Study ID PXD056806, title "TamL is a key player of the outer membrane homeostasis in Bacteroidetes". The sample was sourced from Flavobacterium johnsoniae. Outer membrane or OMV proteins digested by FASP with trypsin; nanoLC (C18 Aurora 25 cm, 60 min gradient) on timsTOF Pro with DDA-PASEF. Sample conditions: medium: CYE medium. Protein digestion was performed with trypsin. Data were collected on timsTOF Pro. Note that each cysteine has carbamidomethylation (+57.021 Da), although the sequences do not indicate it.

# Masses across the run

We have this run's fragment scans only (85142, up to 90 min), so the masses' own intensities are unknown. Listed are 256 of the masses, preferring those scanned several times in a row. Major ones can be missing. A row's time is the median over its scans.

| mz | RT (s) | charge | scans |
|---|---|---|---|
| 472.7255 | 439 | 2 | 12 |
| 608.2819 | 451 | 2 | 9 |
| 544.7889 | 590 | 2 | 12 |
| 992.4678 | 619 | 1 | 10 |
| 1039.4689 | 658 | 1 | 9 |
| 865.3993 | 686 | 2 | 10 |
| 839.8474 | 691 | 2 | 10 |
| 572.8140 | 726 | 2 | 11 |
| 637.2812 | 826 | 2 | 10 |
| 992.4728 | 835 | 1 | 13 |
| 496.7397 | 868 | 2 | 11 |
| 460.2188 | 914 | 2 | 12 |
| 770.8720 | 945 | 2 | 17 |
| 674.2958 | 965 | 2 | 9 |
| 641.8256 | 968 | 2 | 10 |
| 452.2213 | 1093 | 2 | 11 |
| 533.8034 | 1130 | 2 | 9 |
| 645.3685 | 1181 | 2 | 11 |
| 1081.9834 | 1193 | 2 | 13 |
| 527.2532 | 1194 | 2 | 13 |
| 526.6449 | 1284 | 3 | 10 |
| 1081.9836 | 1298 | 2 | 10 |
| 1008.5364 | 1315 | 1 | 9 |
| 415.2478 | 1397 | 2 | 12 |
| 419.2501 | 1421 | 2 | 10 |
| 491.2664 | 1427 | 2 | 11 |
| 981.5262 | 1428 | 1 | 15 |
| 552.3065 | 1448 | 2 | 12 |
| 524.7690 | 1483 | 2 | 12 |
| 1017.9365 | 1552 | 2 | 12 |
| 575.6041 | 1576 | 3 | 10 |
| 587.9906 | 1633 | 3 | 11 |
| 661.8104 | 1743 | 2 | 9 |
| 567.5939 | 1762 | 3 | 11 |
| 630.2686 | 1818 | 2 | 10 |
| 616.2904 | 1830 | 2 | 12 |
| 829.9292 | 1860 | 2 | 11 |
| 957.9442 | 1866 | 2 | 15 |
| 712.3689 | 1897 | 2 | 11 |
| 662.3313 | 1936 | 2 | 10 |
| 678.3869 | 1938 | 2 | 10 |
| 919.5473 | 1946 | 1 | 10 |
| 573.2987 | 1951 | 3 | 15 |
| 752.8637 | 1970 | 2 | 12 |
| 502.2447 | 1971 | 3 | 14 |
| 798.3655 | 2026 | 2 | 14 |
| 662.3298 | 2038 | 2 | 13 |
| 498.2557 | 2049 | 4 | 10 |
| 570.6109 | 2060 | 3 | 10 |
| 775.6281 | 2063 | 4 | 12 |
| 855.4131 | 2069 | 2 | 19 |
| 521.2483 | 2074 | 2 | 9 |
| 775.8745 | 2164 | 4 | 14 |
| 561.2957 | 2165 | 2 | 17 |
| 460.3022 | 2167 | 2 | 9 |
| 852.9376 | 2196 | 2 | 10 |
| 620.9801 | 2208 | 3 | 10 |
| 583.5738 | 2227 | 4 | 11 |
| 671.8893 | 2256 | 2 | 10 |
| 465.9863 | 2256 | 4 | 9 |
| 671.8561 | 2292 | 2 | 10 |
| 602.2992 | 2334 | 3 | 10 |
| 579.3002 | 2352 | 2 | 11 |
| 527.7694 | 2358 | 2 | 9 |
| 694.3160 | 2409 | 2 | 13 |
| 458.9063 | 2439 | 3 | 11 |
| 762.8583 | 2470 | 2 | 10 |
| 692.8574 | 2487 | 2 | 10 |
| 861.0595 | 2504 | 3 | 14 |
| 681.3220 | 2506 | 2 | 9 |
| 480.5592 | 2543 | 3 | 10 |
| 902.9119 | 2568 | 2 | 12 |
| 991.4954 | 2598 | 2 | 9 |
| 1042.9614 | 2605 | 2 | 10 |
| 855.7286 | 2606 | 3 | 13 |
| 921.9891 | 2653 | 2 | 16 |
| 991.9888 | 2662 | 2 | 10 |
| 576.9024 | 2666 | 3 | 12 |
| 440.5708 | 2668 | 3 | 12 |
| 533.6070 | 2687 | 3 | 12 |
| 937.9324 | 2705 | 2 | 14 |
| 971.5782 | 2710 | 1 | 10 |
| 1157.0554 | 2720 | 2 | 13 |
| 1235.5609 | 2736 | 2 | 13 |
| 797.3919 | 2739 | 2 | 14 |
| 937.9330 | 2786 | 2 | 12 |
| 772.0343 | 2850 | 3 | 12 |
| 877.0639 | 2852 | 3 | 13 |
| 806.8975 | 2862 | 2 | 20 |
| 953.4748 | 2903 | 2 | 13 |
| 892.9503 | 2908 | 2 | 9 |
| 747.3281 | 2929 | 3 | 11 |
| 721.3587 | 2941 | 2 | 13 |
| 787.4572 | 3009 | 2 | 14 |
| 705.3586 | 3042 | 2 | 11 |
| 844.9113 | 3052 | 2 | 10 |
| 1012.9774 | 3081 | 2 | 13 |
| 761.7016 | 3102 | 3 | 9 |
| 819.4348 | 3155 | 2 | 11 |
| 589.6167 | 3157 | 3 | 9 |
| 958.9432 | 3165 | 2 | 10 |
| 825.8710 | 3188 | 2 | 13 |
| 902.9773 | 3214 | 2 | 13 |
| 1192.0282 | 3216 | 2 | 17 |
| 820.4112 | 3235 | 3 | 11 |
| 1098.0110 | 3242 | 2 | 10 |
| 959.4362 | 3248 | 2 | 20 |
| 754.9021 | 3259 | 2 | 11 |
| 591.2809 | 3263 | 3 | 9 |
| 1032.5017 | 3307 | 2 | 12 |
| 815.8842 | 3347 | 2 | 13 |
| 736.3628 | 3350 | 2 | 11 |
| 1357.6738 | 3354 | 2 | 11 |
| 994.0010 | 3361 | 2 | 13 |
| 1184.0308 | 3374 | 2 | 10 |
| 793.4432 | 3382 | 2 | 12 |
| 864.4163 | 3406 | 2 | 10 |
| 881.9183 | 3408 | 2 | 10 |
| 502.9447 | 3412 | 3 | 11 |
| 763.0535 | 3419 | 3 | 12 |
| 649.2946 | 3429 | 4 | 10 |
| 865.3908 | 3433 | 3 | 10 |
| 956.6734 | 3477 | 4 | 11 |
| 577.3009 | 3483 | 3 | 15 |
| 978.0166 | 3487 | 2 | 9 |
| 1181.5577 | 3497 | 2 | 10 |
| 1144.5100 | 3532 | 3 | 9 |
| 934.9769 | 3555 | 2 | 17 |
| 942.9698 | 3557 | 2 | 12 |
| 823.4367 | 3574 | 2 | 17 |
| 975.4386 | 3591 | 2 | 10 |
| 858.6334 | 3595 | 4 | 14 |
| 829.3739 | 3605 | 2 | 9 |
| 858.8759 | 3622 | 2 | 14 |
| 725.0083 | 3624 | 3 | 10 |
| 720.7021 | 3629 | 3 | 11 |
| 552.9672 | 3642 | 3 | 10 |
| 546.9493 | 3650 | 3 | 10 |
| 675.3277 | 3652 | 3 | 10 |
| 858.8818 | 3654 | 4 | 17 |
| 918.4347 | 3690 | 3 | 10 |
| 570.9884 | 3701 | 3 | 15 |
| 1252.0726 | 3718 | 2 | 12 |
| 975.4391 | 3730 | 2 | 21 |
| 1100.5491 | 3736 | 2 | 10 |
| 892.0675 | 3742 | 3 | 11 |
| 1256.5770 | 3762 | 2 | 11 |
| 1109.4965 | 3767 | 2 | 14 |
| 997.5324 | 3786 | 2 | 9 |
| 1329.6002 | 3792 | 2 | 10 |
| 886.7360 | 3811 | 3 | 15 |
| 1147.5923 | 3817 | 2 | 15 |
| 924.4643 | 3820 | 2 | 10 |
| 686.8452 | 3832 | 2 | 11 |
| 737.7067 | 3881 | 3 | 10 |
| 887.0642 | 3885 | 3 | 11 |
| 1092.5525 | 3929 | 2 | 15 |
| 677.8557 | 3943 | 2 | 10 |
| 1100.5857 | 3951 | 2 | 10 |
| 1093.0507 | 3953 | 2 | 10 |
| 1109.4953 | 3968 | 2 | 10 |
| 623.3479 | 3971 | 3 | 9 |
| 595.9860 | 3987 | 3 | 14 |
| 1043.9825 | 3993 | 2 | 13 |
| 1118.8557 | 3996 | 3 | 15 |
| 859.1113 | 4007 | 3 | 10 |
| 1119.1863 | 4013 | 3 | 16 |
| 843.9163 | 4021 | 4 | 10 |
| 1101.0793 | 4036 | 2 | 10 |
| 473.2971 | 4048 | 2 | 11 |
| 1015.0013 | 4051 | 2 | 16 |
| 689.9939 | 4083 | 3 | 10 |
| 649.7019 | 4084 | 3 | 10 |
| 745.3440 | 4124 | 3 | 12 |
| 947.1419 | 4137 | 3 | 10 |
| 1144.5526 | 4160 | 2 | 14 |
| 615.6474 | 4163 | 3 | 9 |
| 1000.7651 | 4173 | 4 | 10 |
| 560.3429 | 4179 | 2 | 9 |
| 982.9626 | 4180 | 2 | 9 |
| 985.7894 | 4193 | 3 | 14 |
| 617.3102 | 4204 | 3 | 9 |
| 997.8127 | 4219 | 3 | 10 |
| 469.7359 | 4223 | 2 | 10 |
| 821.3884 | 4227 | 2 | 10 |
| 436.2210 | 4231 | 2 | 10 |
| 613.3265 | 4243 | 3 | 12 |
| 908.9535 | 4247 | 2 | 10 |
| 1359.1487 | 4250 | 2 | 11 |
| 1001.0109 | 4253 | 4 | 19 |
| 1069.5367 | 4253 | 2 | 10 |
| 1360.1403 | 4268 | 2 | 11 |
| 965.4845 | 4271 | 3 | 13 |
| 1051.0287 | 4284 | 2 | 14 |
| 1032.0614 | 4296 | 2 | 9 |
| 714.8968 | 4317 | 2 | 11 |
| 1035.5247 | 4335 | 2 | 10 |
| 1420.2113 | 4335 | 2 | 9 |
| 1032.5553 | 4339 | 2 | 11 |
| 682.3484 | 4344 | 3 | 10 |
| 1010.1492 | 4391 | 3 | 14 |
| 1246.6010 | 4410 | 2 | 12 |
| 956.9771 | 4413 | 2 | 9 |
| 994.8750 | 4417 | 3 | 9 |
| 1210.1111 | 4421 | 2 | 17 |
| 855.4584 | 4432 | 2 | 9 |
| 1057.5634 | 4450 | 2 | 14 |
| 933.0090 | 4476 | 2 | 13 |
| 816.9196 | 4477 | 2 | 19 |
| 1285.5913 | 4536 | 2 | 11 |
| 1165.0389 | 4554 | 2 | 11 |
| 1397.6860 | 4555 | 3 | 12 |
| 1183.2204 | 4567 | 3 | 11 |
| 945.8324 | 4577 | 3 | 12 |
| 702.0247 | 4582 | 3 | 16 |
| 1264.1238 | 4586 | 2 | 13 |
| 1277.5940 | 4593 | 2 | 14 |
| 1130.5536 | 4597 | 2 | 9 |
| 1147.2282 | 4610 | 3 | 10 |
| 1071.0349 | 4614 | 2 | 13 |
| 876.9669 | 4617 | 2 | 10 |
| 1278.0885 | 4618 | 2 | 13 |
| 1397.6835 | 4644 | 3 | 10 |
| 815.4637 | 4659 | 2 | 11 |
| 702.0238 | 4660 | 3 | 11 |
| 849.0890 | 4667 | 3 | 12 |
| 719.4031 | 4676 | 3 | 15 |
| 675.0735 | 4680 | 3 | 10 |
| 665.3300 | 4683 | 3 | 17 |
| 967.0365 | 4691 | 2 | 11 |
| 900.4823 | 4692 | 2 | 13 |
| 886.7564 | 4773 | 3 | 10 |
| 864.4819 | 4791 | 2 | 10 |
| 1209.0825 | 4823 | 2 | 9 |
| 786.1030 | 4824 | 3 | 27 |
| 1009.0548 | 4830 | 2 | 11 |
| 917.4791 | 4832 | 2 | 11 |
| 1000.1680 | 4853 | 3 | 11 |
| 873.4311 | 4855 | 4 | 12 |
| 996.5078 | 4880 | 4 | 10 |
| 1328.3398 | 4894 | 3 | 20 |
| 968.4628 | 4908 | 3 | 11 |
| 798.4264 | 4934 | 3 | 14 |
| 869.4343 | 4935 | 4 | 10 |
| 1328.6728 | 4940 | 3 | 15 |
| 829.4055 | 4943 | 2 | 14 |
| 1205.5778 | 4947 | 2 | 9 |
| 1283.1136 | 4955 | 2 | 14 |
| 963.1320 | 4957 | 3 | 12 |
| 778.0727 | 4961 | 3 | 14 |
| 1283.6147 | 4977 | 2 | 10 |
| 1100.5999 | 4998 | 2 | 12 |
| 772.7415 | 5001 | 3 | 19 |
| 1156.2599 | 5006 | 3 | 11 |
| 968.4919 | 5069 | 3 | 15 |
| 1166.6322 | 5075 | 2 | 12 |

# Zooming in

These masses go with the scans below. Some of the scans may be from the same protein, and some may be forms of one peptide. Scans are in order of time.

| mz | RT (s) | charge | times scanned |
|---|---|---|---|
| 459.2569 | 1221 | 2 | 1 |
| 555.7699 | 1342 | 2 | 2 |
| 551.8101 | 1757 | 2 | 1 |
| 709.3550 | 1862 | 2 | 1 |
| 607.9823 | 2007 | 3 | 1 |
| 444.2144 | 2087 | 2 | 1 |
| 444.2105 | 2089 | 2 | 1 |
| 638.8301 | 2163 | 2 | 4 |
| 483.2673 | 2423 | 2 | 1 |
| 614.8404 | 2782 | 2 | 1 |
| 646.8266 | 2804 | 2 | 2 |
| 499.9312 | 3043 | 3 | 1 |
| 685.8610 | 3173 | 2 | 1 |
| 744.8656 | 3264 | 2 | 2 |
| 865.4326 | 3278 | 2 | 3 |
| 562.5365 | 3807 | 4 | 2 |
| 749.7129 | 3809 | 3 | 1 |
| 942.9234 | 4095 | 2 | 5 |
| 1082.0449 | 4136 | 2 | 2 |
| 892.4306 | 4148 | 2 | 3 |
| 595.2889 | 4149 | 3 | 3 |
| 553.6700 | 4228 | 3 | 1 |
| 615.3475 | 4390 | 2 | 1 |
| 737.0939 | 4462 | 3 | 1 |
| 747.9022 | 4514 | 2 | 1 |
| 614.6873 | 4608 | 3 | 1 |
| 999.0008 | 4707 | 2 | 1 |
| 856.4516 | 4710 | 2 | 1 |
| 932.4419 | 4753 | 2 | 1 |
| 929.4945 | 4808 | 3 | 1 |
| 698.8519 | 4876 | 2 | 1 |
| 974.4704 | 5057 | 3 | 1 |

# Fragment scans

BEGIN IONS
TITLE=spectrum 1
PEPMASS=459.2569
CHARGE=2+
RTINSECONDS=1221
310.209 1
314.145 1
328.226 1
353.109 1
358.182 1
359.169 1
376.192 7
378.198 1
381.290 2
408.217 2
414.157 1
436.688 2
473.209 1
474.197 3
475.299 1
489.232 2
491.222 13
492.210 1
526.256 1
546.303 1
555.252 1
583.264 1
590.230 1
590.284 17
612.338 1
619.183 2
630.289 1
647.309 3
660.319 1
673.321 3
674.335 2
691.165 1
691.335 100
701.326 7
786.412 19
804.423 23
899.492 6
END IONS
Shortlist:
1. ILTVDSNR: 99%
Assignments:
376.192 → y3
491.222 → y4
590.284 → y5
691.335 → y6
804.423 → y7
328.226 → b3
358.182 → y3-18
359.169 → y3-17
473.209 → y4-18
474.197 → y4-17
673.321 → y6-18
786.412 → y7-18
310.209 → b3-18

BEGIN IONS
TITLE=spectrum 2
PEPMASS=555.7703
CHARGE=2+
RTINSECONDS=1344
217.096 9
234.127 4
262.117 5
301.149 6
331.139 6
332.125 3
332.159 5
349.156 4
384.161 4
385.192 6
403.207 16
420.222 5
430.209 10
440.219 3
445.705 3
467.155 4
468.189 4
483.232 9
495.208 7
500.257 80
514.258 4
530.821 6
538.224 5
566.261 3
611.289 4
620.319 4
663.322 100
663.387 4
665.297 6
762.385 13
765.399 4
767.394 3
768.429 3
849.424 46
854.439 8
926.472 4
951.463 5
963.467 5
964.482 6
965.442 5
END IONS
Shortlist:
1. YNAVAAQMSR: 60%
2. something else: 40%
Assignments:
663.322 → y6
332.159 → y6(2+)
762.385 → y7
349.156 → b3
331.139 → b3-18
332.125 → b3-17
430.209 → b4-18

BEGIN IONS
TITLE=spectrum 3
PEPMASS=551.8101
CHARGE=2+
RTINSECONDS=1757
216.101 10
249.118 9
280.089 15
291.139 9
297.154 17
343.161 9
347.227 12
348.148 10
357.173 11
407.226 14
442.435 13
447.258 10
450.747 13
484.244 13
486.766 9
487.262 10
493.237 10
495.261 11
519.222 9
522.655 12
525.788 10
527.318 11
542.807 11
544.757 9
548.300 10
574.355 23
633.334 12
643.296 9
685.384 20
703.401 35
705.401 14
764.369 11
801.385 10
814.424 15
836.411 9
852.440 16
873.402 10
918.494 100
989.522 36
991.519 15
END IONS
Shortlist:
1. IASQELNISK: 99%
Assignments:
347.227 → y3
574.355 → y5
703.401 → y6
918.494 → y8
989.522 → y9
495.261 → y9(2+)
685.384 → y6-18
814.424 → y7-17
407.226 → y7-18(2+)
450.747 → y8-18(2+)
852.440 → b8-17
542.807 → precursor-18(2+)
357.173 → internal-ELN

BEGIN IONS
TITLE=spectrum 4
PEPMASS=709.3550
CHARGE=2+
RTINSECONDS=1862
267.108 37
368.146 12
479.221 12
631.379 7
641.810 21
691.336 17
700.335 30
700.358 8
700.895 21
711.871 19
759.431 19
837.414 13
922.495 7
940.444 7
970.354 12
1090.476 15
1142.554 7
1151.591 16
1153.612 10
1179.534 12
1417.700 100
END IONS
Shortlist:
1. EHTQYQEILEK: 90%
Assignments:
631.379 → y5
759.431 → y6
922.495 → y7
1151.591 → y9
267.108 → b2
1142.554 → b9
700.358 → precursor-18(2+)
1417.700 → precursor

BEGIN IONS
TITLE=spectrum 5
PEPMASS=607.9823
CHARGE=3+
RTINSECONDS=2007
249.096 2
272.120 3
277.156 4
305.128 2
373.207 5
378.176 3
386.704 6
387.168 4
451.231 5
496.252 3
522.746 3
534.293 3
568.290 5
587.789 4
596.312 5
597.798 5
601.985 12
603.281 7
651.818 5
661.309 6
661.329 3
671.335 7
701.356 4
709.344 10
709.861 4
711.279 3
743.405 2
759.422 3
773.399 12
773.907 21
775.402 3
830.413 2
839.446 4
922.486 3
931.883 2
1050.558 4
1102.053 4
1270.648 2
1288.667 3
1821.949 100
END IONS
Shortlist:
1. LYKEHTQYQEILEK: 99%
Assignments:
759.422 → y6
922.486 → y7
1050.558 → y8
1288.667 → y10
709.344 → y11(2+)
773.399 → y12(2+)
277.156 → b2
534.293 → b4
386.704 → b6(2+)
773.907 → b12(2+)
1270.648 → y10-18
587.789 → b9-17(2+)
651.818 → b10-18(2+)
601.985 → precursor-18(3+)
1821.949 → precursor
496.252 → internal-KEHT

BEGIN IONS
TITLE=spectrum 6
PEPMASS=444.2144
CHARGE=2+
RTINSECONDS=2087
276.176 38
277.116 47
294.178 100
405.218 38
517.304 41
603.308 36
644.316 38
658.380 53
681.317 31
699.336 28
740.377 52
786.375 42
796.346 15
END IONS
Shortlist:
1. TSEFEFK: 90%
Assignments:
294.178 → y2
699.336 → y5
786.375 → y6
405.218 → y3-18
681.317 → y5-18
277.116 → internal-EF

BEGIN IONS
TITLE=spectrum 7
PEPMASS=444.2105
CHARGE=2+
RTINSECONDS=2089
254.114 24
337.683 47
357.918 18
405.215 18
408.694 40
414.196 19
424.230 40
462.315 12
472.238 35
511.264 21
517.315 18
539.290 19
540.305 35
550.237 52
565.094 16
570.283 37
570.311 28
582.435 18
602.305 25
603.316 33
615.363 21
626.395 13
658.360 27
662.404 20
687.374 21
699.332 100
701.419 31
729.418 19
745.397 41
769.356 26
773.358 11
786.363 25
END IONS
Shortlist:
1. TSEFEFK: 95%
Assignments:
570.283 → y4
699.332 → y5
786.363 → y6
405.215 → y3-18

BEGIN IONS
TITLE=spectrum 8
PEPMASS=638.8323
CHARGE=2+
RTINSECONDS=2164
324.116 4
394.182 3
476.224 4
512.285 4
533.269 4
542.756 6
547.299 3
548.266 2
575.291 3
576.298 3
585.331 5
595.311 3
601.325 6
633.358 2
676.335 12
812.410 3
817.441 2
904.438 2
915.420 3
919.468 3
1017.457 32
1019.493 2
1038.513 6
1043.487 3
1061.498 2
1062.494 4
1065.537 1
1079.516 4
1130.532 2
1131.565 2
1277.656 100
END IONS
Shortlist:
1. GRDFVTPEDIK: 99%
Assignments:
601.325 → y5
476.224 → b4
575.291 → b5
676.335 → b6
1017.457 → b9
1130.532 → b10
547.299 → a5

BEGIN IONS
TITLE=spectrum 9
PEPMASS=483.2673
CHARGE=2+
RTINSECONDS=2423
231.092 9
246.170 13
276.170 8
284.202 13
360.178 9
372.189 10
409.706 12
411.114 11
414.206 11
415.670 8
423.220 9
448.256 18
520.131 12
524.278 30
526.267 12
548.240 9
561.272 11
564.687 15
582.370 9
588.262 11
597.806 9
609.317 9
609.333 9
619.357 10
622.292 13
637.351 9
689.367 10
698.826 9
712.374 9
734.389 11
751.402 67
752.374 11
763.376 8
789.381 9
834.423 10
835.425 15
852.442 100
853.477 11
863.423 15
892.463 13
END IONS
Shortlist:
1. ITNITEFK: 99%
Assignments:
423.220 → y3
524.278 → y4
637.351 → y5
751.402 → y6
852.442 → y7
276.170 → y2-18
619.357 → y5-18
834.423 → y7-18
835.425 → y7-17

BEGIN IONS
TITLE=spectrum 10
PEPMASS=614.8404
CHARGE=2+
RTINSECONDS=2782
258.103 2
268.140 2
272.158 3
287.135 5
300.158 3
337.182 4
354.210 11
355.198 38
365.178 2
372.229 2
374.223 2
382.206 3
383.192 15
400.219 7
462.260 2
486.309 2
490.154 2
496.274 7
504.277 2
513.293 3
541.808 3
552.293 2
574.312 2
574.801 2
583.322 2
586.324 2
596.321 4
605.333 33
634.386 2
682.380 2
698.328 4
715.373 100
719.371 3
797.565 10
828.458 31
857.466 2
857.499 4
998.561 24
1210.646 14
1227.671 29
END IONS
Shortlist: not identified
Several fragments fit a peptide of similar m/z: QTGILPNSELR (2+, m/z 614.34): b3 287.135, b4 400.219, y4 504.277, y6 715.373, y7 828.458, y9 998.561

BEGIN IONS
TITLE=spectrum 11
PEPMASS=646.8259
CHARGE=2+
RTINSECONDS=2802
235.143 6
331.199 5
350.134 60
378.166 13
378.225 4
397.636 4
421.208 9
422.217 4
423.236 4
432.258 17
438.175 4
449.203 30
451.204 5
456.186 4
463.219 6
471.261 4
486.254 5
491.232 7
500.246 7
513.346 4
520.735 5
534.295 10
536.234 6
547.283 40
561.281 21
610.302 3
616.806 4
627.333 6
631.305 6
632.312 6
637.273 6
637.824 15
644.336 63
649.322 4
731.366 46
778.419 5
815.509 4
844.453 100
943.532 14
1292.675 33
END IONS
Shortlist: no peptide assigned

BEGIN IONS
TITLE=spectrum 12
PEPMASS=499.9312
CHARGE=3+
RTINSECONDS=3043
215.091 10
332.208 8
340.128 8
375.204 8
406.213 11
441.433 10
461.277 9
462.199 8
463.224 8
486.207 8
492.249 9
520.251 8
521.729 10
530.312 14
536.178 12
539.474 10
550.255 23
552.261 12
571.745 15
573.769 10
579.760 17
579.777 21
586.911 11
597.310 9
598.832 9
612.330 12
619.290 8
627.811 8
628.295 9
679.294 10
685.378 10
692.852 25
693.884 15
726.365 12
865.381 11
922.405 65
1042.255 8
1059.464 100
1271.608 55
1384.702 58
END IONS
Shortlist:
1. ILLVHGWESNSSR: 99%
Assignments:
463.224 → y4
550.255 → y5
679.294 → y6
865.381 → y7
922.405 → y8
1059.464 → y9
579.760 → y10(2+)
1271.608 → y11
1384.702 → y12
692.852 → y12(2+)
521.729 → y9-17(2+)

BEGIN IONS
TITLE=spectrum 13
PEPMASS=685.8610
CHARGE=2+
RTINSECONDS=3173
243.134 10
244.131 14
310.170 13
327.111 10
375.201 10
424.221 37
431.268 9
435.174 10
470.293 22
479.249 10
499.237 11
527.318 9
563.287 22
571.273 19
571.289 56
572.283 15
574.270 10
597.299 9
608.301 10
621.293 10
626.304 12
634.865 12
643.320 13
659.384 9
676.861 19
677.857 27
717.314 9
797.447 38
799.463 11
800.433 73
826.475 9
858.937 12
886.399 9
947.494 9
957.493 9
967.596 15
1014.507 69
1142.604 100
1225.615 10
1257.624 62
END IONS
Shortlist:
1. LDKGCLIFNYK: 99%
Assignments:
310.170 → y2
424.221 → y3
571.289 → y4
797.447 → y6
957.493 → y7
479.249 → y7(2+)
1014.507 → y8
1142.604 → y9
1257.624 → y10
574.270 → b5
800.433 → b7
947.494 → b8
499.237 → y8-17(2+)
563.287 → y9-17(2+)
676.861 → precursor-18(2+)
244.131 → internal-DK
375.201 → internal-IFN

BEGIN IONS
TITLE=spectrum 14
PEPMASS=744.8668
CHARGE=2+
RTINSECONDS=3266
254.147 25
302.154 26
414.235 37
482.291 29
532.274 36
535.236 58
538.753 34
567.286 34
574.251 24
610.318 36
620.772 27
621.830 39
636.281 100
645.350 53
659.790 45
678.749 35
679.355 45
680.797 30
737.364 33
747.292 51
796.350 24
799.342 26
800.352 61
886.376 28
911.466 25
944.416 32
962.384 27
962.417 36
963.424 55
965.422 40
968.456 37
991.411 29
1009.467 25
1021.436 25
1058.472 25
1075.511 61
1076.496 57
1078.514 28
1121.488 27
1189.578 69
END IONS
Shortlist:
1. SNVLIYYTEDGSK: 90%
Assignments:
535.236 → y5
636.281 → y6
799.342 → y7
962.417 → y8
1075.511 → y9
414.235 → b4
944.416 → y8-18
1058.472 → y9-17

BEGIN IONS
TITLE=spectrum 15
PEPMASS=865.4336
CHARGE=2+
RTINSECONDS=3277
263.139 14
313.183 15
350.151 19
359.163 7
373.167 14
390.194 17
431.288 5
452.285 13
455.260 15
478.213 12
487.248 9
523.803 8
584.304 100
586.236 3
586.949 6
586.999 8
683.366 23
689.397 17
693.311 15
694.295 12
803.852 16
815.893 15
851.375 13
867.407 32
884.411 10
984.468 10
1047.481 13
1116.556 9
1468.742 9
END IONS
Shortlist:
1. VYWQDGGQIVPPQDK: 99%
Assignments:
390.194 → y3
487.248 → y4
584.304 → y5
683.366 → y6
815.893 → y14(2+)
263.139 → b2
1047.481 → b9
1468.742 → b13
373.167 → y3-17
350.151 → internal-YW

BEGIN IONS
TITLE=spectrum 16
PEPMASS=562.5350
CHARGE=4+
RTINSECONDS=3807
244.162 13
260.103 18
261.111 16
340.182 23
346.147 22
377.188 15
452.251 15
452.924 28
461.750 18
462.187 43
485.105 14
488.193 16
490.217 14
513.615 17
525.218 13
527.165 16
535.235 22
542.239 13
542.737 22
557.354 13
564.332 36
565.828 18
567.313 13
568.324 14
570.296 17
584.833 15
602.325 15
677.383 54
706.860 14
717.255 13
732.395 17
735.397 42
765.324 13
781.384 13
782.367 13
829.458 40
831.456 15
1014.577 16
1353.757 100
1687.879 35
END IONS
Shortlist:
1. MQMAVFADPEIGKPAITHYK: 90%
Assignments:
732.395 → y6
829.458 → y7
1014.577 → y9
564.332 → y10(2+)
1353.757 → y12
677.383 → y12(2+)
260.103 → b2
462.187 → b4

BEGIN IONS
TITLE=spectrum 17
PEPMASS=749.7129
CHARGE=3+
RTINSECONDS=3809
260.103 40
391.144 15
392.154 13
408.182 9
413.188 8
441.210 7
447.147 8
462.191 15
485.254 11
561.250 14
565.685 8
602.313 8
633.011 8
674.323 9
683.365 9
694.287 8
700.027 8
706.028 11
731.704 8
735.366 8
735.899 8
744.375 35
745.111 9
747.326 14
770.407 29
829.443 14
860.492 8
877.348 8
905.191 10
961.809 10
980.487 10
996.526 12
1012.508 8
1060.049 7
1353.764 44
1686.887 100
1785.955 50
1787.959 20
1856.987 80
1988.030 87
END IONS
Same neutral mass as scan 16, in a different charge state and at about the same time. Recurring here: scan 16's b2, b4, y7 and y12.
Shortlist:
1. MQMAVFADPEIGKPAITHYK: 90%
Assignments:
829.443 → y7
1353.764 → y12
770.407 → y14(2+)
1686.887 → y15
1785.955 → y16
1856.987 → y17
1988.030 → y18
260.103 → b2
391.144 → b3
462.191 → b4
561.250 → b5
877.348 → b8-17

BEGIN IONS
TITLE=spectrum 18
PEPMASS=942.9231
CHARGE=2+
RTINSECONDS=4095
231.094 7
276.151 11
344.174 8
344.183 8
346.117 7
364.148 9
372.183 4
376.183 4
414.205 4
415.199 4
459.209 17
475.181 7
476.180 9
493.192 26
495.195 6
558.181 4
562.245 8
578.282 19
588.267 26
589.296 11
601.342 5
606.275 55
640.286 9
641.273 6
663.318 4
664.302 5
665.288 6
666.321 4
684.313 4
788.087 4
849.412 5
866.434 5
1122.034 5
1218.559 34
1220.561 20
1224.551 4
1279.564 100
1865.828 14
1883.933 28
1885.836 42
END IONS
Shortlist:
1. FDTELPQDFQDCIEK: 45%
2. FDTELPQDFQDCLEK: 45%
Assignments under the best match:
276.151 → y2
664.302 → y5
1279.564 → y10
640.286 → y10(2+)
364.148 → b3
493.192 → b4
606.275 → b5
475.181 → b4-18
588.267 → b5-18
578.282 → a5
344.183 → internal-TEL
459.209 → internal-DTEL

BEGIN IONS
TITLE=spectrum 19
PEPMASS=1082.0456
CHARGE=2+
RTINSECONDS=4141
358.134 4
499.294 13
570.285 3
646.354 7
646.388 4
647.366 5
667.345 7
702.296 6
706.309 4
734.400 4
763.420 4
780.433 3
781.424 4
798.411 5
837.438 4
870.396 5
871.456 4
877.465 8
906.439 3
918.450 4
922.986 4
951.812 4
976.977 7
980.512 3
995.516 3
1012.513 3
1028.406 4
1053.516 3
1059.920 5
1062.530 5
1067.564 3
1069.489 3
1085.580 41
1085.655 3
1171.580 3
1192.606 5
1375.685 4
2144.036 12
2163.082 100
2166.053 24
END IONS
Shortlist:
1. IVDQNPLGSAAGYGSSFPINR: 90%
Assignments:
499.294 → y4
646.354 → y5
877.465 → y8
918.450 → y18(2+)
570.285 → b5
667.345 → b6
780.433 → b7
837.438 → b8
995.516 → b10
2163.082 → precursor

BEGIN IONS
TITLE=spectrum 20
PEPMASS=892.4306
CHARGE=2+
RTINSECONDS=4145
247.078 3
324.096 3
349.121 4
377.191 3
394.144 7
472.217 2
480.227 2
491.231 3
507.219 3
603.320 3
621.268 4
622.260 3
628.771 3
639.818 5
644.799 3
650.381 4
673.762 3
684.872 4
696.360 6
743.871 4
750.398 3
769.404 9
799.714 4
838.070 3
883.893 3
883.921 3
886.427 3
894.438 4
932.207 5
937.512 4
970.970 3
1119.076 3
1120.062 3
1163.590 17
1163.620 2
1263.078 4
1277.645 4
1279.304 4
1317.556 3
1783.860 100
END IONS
Shortlist:
1. MDFINPESAEKFVEK: 90%
Assignments:
650.381 → y5
937.512 → y8
1163.590 → y10
1277.645 → y11
769.404 → y13(2+)
247.078 → b2
394.144 → b3
507.219 → b4
621.268 → b5
883.921 → precursor-17(2+)
1783.860 → precursor

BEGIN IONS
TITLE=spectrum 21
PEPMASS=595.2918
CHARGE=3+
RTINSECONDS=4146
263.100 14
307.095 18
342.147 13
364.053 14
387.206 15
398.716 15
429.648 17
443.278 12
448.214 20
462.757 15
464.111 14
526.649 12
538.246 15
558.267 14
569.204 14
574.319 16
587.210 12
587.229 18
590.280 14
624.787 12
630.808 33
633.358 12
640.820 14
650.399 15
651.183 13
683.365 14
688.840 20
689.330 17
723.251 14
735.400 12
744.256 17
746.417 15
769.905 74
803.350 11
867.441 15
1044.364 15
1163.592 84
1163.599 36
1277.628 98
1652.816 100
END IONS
Shortlist:
1. MDFINPESAEKFVEK: 90%
Assignments:
650.399 → y5
1163.592 → y10
1277.628 → y11
1652.816 → y14
633.358 → y5-17
630.808 → y11-17(2+)

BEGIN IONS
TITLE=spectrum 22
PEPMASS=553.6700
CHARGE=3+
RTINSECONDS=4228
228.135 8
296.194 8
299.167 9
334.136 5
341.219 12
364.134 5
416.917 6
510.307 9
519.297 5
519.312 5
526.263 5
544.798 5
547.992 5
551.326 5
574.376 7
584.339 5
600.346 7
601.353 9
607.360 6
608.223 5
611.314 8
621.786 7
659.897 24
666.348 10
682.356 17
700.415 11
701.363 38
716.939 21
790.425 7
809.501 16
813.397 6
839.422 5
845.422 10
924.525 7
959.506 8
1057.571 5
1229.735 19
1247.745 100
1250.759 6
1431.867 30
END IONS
Shortlist:
1. LNLAPLLDHVNAIKK: 90%
Assignments:
809.501 → y7
924.525 → y8
519.312 → y9(2+)
1247.745 → y11
659.897 → y12(2+)
1431.867 → y13
228.135 → b2
341.219 → b3
510.307 → y9-18(2+)
1229.735 → y11-18
547.992 → precursor-17(3+)

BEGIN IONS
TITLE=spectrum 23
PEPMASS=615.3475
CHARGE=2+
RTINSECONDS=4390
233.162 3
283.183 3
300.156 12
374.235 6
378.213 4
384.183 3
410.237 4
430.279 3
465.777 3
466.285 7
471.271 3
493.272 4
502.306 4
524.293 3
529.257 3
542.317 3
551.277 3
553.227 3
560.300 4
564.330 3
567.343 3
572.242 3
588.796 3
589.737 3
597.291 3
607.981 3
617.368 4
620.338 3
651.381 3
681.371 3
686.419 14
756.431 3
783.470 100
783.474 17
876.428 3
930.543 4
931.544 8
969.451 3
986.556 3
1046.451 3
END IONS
Shortlist:
1. EGLFPALQNLK: 50%
2. EGLFPAIQNLK: 50%
Assignments under the best match:
374.235 → y3
502.306 → y4
686.419 → y6
783.474 → y7
930.543 → y8
465.777 → y8(2+)
300.156 → b3
542.317 → y10-17(2+)

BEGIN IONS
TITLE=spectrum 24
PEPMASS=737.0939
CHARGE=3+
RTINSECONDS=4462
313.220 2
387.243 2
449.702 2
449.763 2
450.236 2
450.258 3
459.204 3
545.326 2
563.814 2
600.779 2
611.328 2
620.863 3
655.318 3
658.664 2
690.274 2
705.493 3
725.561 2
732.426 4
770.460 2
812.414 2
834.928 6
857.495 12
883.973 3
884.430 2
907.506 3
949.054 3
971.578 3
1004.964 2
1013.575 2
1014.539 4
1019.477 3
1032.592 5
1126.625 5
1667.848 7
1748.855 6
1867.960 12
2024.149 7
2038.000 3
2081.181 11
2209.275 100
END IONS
Shortlist:
1. KGPIFSNLILIDEINRAPAK: 90%
Assignments:
449.763 → y8(2+)
1126.625 → y10
563.814 → y10(2+)
907.506 → y16(2+)
2024.149 → y18
2081.181 → y19
857.495 → b8
1032.592 → y19-17(2+)
2209.275 → precursor

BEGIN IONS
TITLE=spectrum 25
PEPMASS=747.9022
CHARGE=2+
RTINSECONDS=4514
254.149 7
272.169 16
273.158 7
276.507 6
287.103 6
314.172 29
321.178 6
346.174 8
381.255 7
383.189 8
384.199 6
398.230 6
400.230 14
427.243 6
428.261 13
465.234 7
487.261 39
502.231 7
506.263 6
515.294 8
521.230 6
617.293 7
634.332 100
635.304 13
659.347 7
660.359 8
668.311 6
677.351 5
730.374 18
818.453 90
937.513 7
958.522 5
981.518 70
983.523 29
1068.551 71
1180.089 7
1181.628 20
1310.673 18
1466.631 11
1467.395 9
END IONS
Shortlist:
1. ALELSYALFSQPR: 99%
Assignments:
272.169 → y2
400.230 → y3
487.261 → y4
634.332 → y5
818.453 → y7
981.518 → y8
1068.551 → y9
1181.628 → y10
1310.673 → y11
314.172 → b3
677.351 → b6
659.347 → b6-18
730.374 → b7-18

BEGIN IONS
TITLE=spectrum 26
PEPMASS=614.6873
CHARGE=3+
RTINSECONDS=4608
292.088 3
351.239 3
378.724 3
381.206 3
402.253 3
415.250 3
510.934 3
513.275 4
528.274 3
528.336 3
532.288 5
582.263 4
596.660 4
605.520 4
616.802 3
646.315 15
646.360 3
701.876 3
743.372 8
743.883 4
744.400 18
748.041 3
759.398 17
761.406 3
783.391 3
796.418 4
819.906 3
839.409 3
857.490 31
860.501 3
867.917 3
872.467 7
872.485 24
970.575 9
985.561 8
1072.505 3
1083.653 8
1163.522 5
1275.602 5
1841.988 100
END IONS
Shortlist:
1. KGPIFSNLILIDEINR: 90%
Assignments:
402.253 → y3
646.315 → y5
759.398 → y6
872.485 → y7
985.561 → y8
744.400 → b7
857.490 → b8
970.575 → b9
1083.653 → b10
513.275 → y4-18

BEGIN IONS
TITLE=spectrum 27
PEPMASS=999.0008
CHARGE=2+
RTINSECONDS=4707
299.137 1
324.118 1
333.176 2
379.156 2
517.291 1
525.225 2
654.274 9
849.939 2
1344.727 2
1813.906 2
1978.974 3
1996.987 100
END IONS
Shortlist:
1. SPNPEEPEALTMALALADK: 90%
Assignments:
333.176 → y3
517.291 → y5
849.939 → y16(2+)
299.137 → b3
525.225 → b5
654.274 → b6
379.156 → b4-17
1996.987 → precursor

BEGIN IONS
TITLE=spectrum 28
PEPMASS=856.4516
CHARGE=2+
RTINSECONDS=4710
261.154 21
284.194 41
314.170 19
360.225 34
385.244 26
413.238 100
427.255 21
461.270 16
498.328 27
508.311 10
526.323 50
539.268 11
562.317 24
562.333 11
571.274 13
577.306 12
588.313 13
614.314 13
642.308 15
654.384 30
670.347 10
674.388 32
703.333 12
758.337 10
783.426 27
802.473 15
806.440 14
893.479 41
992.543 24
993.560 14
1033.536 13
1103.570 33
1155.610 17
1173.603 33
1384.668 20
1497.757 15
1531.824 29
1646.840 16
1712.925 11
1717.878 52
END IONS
Shortlist:
1. TLIDNYVSMLSLNTK: 99%
Assignments:
562.317 → y5
806.440 → y7
893.479 → y8
992.543 → y9
1155.610 → y10
1384.668 → y12
1497.757 → y13
703.333 → b6-17

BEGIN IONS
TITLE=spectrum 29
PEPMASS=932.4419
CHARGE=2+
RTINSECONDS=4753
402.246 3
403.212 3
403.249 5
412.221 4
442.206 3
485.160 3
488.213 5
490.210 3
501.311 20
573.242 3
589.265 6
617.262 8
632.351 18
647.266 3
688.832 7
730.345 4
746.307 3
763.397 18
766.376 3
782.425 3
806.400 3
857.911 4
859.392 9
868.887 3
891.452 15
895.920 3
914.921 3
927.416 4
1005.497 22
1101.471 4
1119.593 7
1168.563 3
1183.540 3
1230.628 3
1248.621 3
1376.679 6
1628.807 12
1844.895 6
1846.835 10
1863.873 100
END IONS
Shortlist:
1. GMEGLEEINQMMVNLR: 99%
Assignments:
402.246 → y3
501.311 → y4
632.351 → y5
763.397 → y6
891.452 → y7
1005.497 → y8
1376.679 → y11
688.832 → y11(2+)
488.213 → b5
617.262 → b6
746.307 → b7
859.392 → b8
1101.471 → b10
589.265 → a6
1863.873 → precursor

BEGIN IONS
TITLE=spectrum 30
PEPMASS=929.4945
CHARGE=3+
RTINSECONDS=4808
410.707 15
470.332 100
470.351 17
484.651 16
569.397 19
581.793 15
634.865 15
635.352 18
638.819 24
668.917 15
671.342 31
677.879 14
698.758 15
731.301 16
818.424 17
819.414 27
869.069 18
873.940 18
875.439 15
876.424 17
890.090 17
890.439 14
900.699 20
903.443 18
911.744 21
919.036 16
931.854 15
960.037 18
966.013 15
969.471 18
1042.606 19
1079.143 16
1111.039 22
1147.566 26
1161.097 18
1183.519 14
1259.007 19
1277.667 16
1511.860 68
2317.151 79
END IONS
Shortlist:
1. SRNEAIFLSEQPFNLNDEIVPLIK: 90%
Assignments:
470.332 → y4
569.397 → y5
1511.860 → y13
671.342 → b6
818.424 → b7
1147.566 → b10
873.940 → b15(2+)
2317.151 → b20

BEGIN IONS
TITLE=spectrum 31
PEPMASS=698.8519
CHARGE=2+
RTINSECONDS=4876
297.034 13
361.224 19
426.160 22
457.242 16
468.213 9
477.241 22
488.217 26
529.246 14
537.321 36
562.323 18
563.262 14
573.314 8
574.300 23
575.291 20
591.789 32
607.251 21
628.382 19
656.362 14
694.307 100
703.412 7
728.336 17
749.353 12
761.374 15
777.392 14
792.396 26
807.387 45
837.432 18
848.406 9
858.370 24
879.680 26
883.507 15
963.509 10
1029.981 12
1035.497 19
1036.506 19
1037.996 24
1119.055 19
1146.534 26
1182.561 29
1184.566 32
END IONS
Shortlist:
1. TLFDLLMESAEK: 99%
Assignments:
563.262 → y5
694.307 → y6
807.387 → y7
1035.497 → y9
1182.561 → y10
591.789 → y10(2+)
477.241 → b4
703.412 → b6
1036.506 → y9 13C

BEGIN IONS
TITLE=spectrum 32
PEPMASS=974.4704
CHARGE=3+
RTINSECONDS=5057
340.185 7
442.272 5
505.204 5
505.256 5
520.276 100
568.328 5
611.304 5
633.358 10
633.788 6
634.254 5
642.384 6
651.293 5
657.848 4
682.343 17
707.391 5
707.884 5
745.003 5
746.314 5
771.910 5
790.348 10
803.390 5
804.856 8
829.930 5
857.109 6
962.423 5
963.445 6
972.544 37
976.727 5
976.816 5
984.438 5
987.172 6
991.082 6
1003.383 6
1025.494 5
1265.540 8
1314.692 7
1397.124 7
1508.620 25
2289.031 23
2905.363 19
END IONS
Shortlist:
1. NDQFEEQNFLNEVLDNPELIPEFK: 90%
Assignments:
520.276 → y4
633.358 → y5
972.544 → y8
1314.692 → y11
657.848 → y11(2+)
707.391 → y12(2+)
771.910 → y13(2+)
505.204 → b4
634.254 → b5
1265.540 → b10
1508.620 → b12
2289.031 → b19
340.185 → internal-PEL

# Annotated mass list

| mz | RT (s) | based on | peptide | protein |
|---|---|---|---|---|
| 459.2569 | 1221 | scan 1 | ILTVDSNR | Nucleoid-associated protein (A0A1M5JEX9) |
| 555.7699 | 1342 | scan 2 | YNAVAAQMSR (uncertain) | argH, if the peptide is right |
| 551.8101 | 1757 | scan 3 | IASQELNISK | Outer membrane efflux protein (A5FK84) |
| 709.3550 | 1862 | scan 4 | EHTQYQEILEK | Outer membrane efflux protein (A5FK84) |
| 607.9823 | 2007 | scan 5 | LYKEHTQYQEILEK | Outer membrane efflux protein (A5FK84) |
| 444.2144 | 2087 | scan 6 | TSEFEFK | MoxR-like ATPase (A0A1M7C4N3) |
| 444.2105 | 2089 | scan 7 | TSEFEFK | MoxR-like ATPase (A0A1M7C4N3) |
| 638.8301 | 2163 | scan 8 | GRDFVTPEDIK | MoxR-like ATPase (A0A1M7C4N3) |
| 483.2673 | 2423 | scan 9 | ITNITEFK | Outer membrane efflux protein (A5FK84) |
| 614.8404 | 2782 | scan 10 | no label | - |
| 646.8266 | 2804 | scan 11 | no label | - |
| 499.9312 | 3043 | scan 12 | ILLVHGWESNSSR | Hydrolase or acyltransferase (Alpha/beta hydrolase superfamily)-like protein (A5FNF1) |
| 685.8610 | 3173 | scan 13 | LDKGCLIFNYK | Nucleoid-associated protein (A0A1M5JEX9) |
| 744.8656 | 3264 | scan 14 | SNVLIYYTEDGSK | Phosphomannomutase (A0A1M5KJH4) |
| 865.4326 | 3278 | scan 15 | VYWQDGGQIVPPQDK | Phosphomannomutase (A0A1M5KJH4) |
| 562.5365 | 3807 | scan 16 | MQMAVFADPEIGKPAITHYK | Pseudouridine synthase (A0A1M5M353) |
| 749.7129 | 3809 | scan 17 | MQMAVFADPEIGKPAITHYK | Pseudouridine synthase (A0A1M5M353) |
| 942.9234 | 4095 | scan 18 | FDTELPQDFQDCIEK (I or L uncertain) | Pseudouridine synthase (A0A1M5M353) |
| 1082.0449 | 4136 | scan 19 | IVDQNPLGSAAGYGSSFPINR | argH |
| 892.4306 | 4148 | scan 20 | MDFINPESAEKFVEK | Nucleoid-associated protein (A0A1M5JEX9) |
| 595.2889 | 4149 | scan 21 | MDFINPESAEKFVEK | Nucleoid-associated protein (A0A1M5JEX9) |
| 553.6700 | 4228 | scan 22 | LNLAPLLDHVNAIKK | MoxR-like ATPase (A0A1M7C4N3) |
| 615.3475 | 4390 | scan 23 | EGLFPALQNLK (I or L uncertain) | argH |
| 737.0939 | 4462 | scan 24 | KGPIFSNLILIDEINRAPAK | MoxR-like ATPase (A0A1M7C4N3) |
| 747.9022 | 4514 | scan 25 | ALELSYALFSQPR | Hydrolase or acyltransferase (Alpha/beta hydrolase superfamily)-like protein (A5FNF1) |
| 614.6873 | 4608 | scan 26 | KGPIFSNLILIDEINR | MoxR-like ATPase (A0A1M7C4N3) |
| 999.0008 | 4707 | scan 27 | SPNPEEPEALTMALALADK | Phosphomannomutase (A0A1M5KJH4) |
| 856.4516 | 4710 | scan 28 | TLIDNYVSMLSLNTK | Hydrolase or acyltransferase (Alpha/beta hydrolase superfamily)-like protein (A5FNF1) |
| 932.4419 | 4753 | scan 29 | GMEGLEEINQMMVNLR | Phosphomannomutase (A0A1M5KJH4) |
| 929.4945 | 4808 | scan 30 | SRNEAIFLSEQPFNLNDEIVPLIK | Nucleoid-associated protein (A0A1M5JEX9) |
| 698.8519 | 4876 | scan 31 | TLFDLLMESAEK | argH |
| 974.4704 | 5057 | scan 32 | NDQFEEQNFLNEVLDNPELIPEFK | Nucleoid-associated protein (A0A1M5JEX9) |

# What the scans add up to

- Scans 1, 13, 20, 21, 30 and 32: 5 peptides of Nucleoid-associated protein (SAMN05444388_102499, A0A1M5JEX9). These scans cover residues 21-44, 163-173, 180-187, 248-271 and 317-331 of its 352 residues.
- Scans 3, 4, 5 and 9: 4 peptides of Outer membrane efflux protein (Fjoh_1353, A5FK84). These scans cover residues 87-94, 274-283 and 368-381 of its 451 residues.
- Scans 6, 7, 8, 22, 24 and 26: 5 peptides of MoxR-like ATPase (SAMN05444388_10633, A0A1M7C4N3). These scans cover residues 22-36, 111-137 and 288-298 of its 337 residues.
- Scans 12, 25 and 28: 3 peptides of Hydrolase or acyltransferase (Alpha/beta hydrolase superfamily)-like protein (Fjoh_0235, A5FNF1). These scans cover residues 30-42, 82-94 and 182-196 of its 287 residues.
- Scans 14, 15, 27 and 29: 4 peptides of Phosphomannomutase (SAMN05444388_10393, A0A1M5KJH4). These scans cover residues 160-174, 273-291, 460-475 and 514-526 of its 575 residues.
- Scans 16, 17 and 18: 2 peptides of Pseudouridine synthase (SAMN05444388_10430, A0A1M5M353). These scans cover residues 212-231 and 319-333 of its 347 residues.
- Scans 19, 23 and 31: 3 peptides of Argininosuccinate lyase (argH, A0A1J7BQQ0). These scans cover residues 133-144, 188-208 and 326-336 of its 426 residues. Scan 2 may belong here too.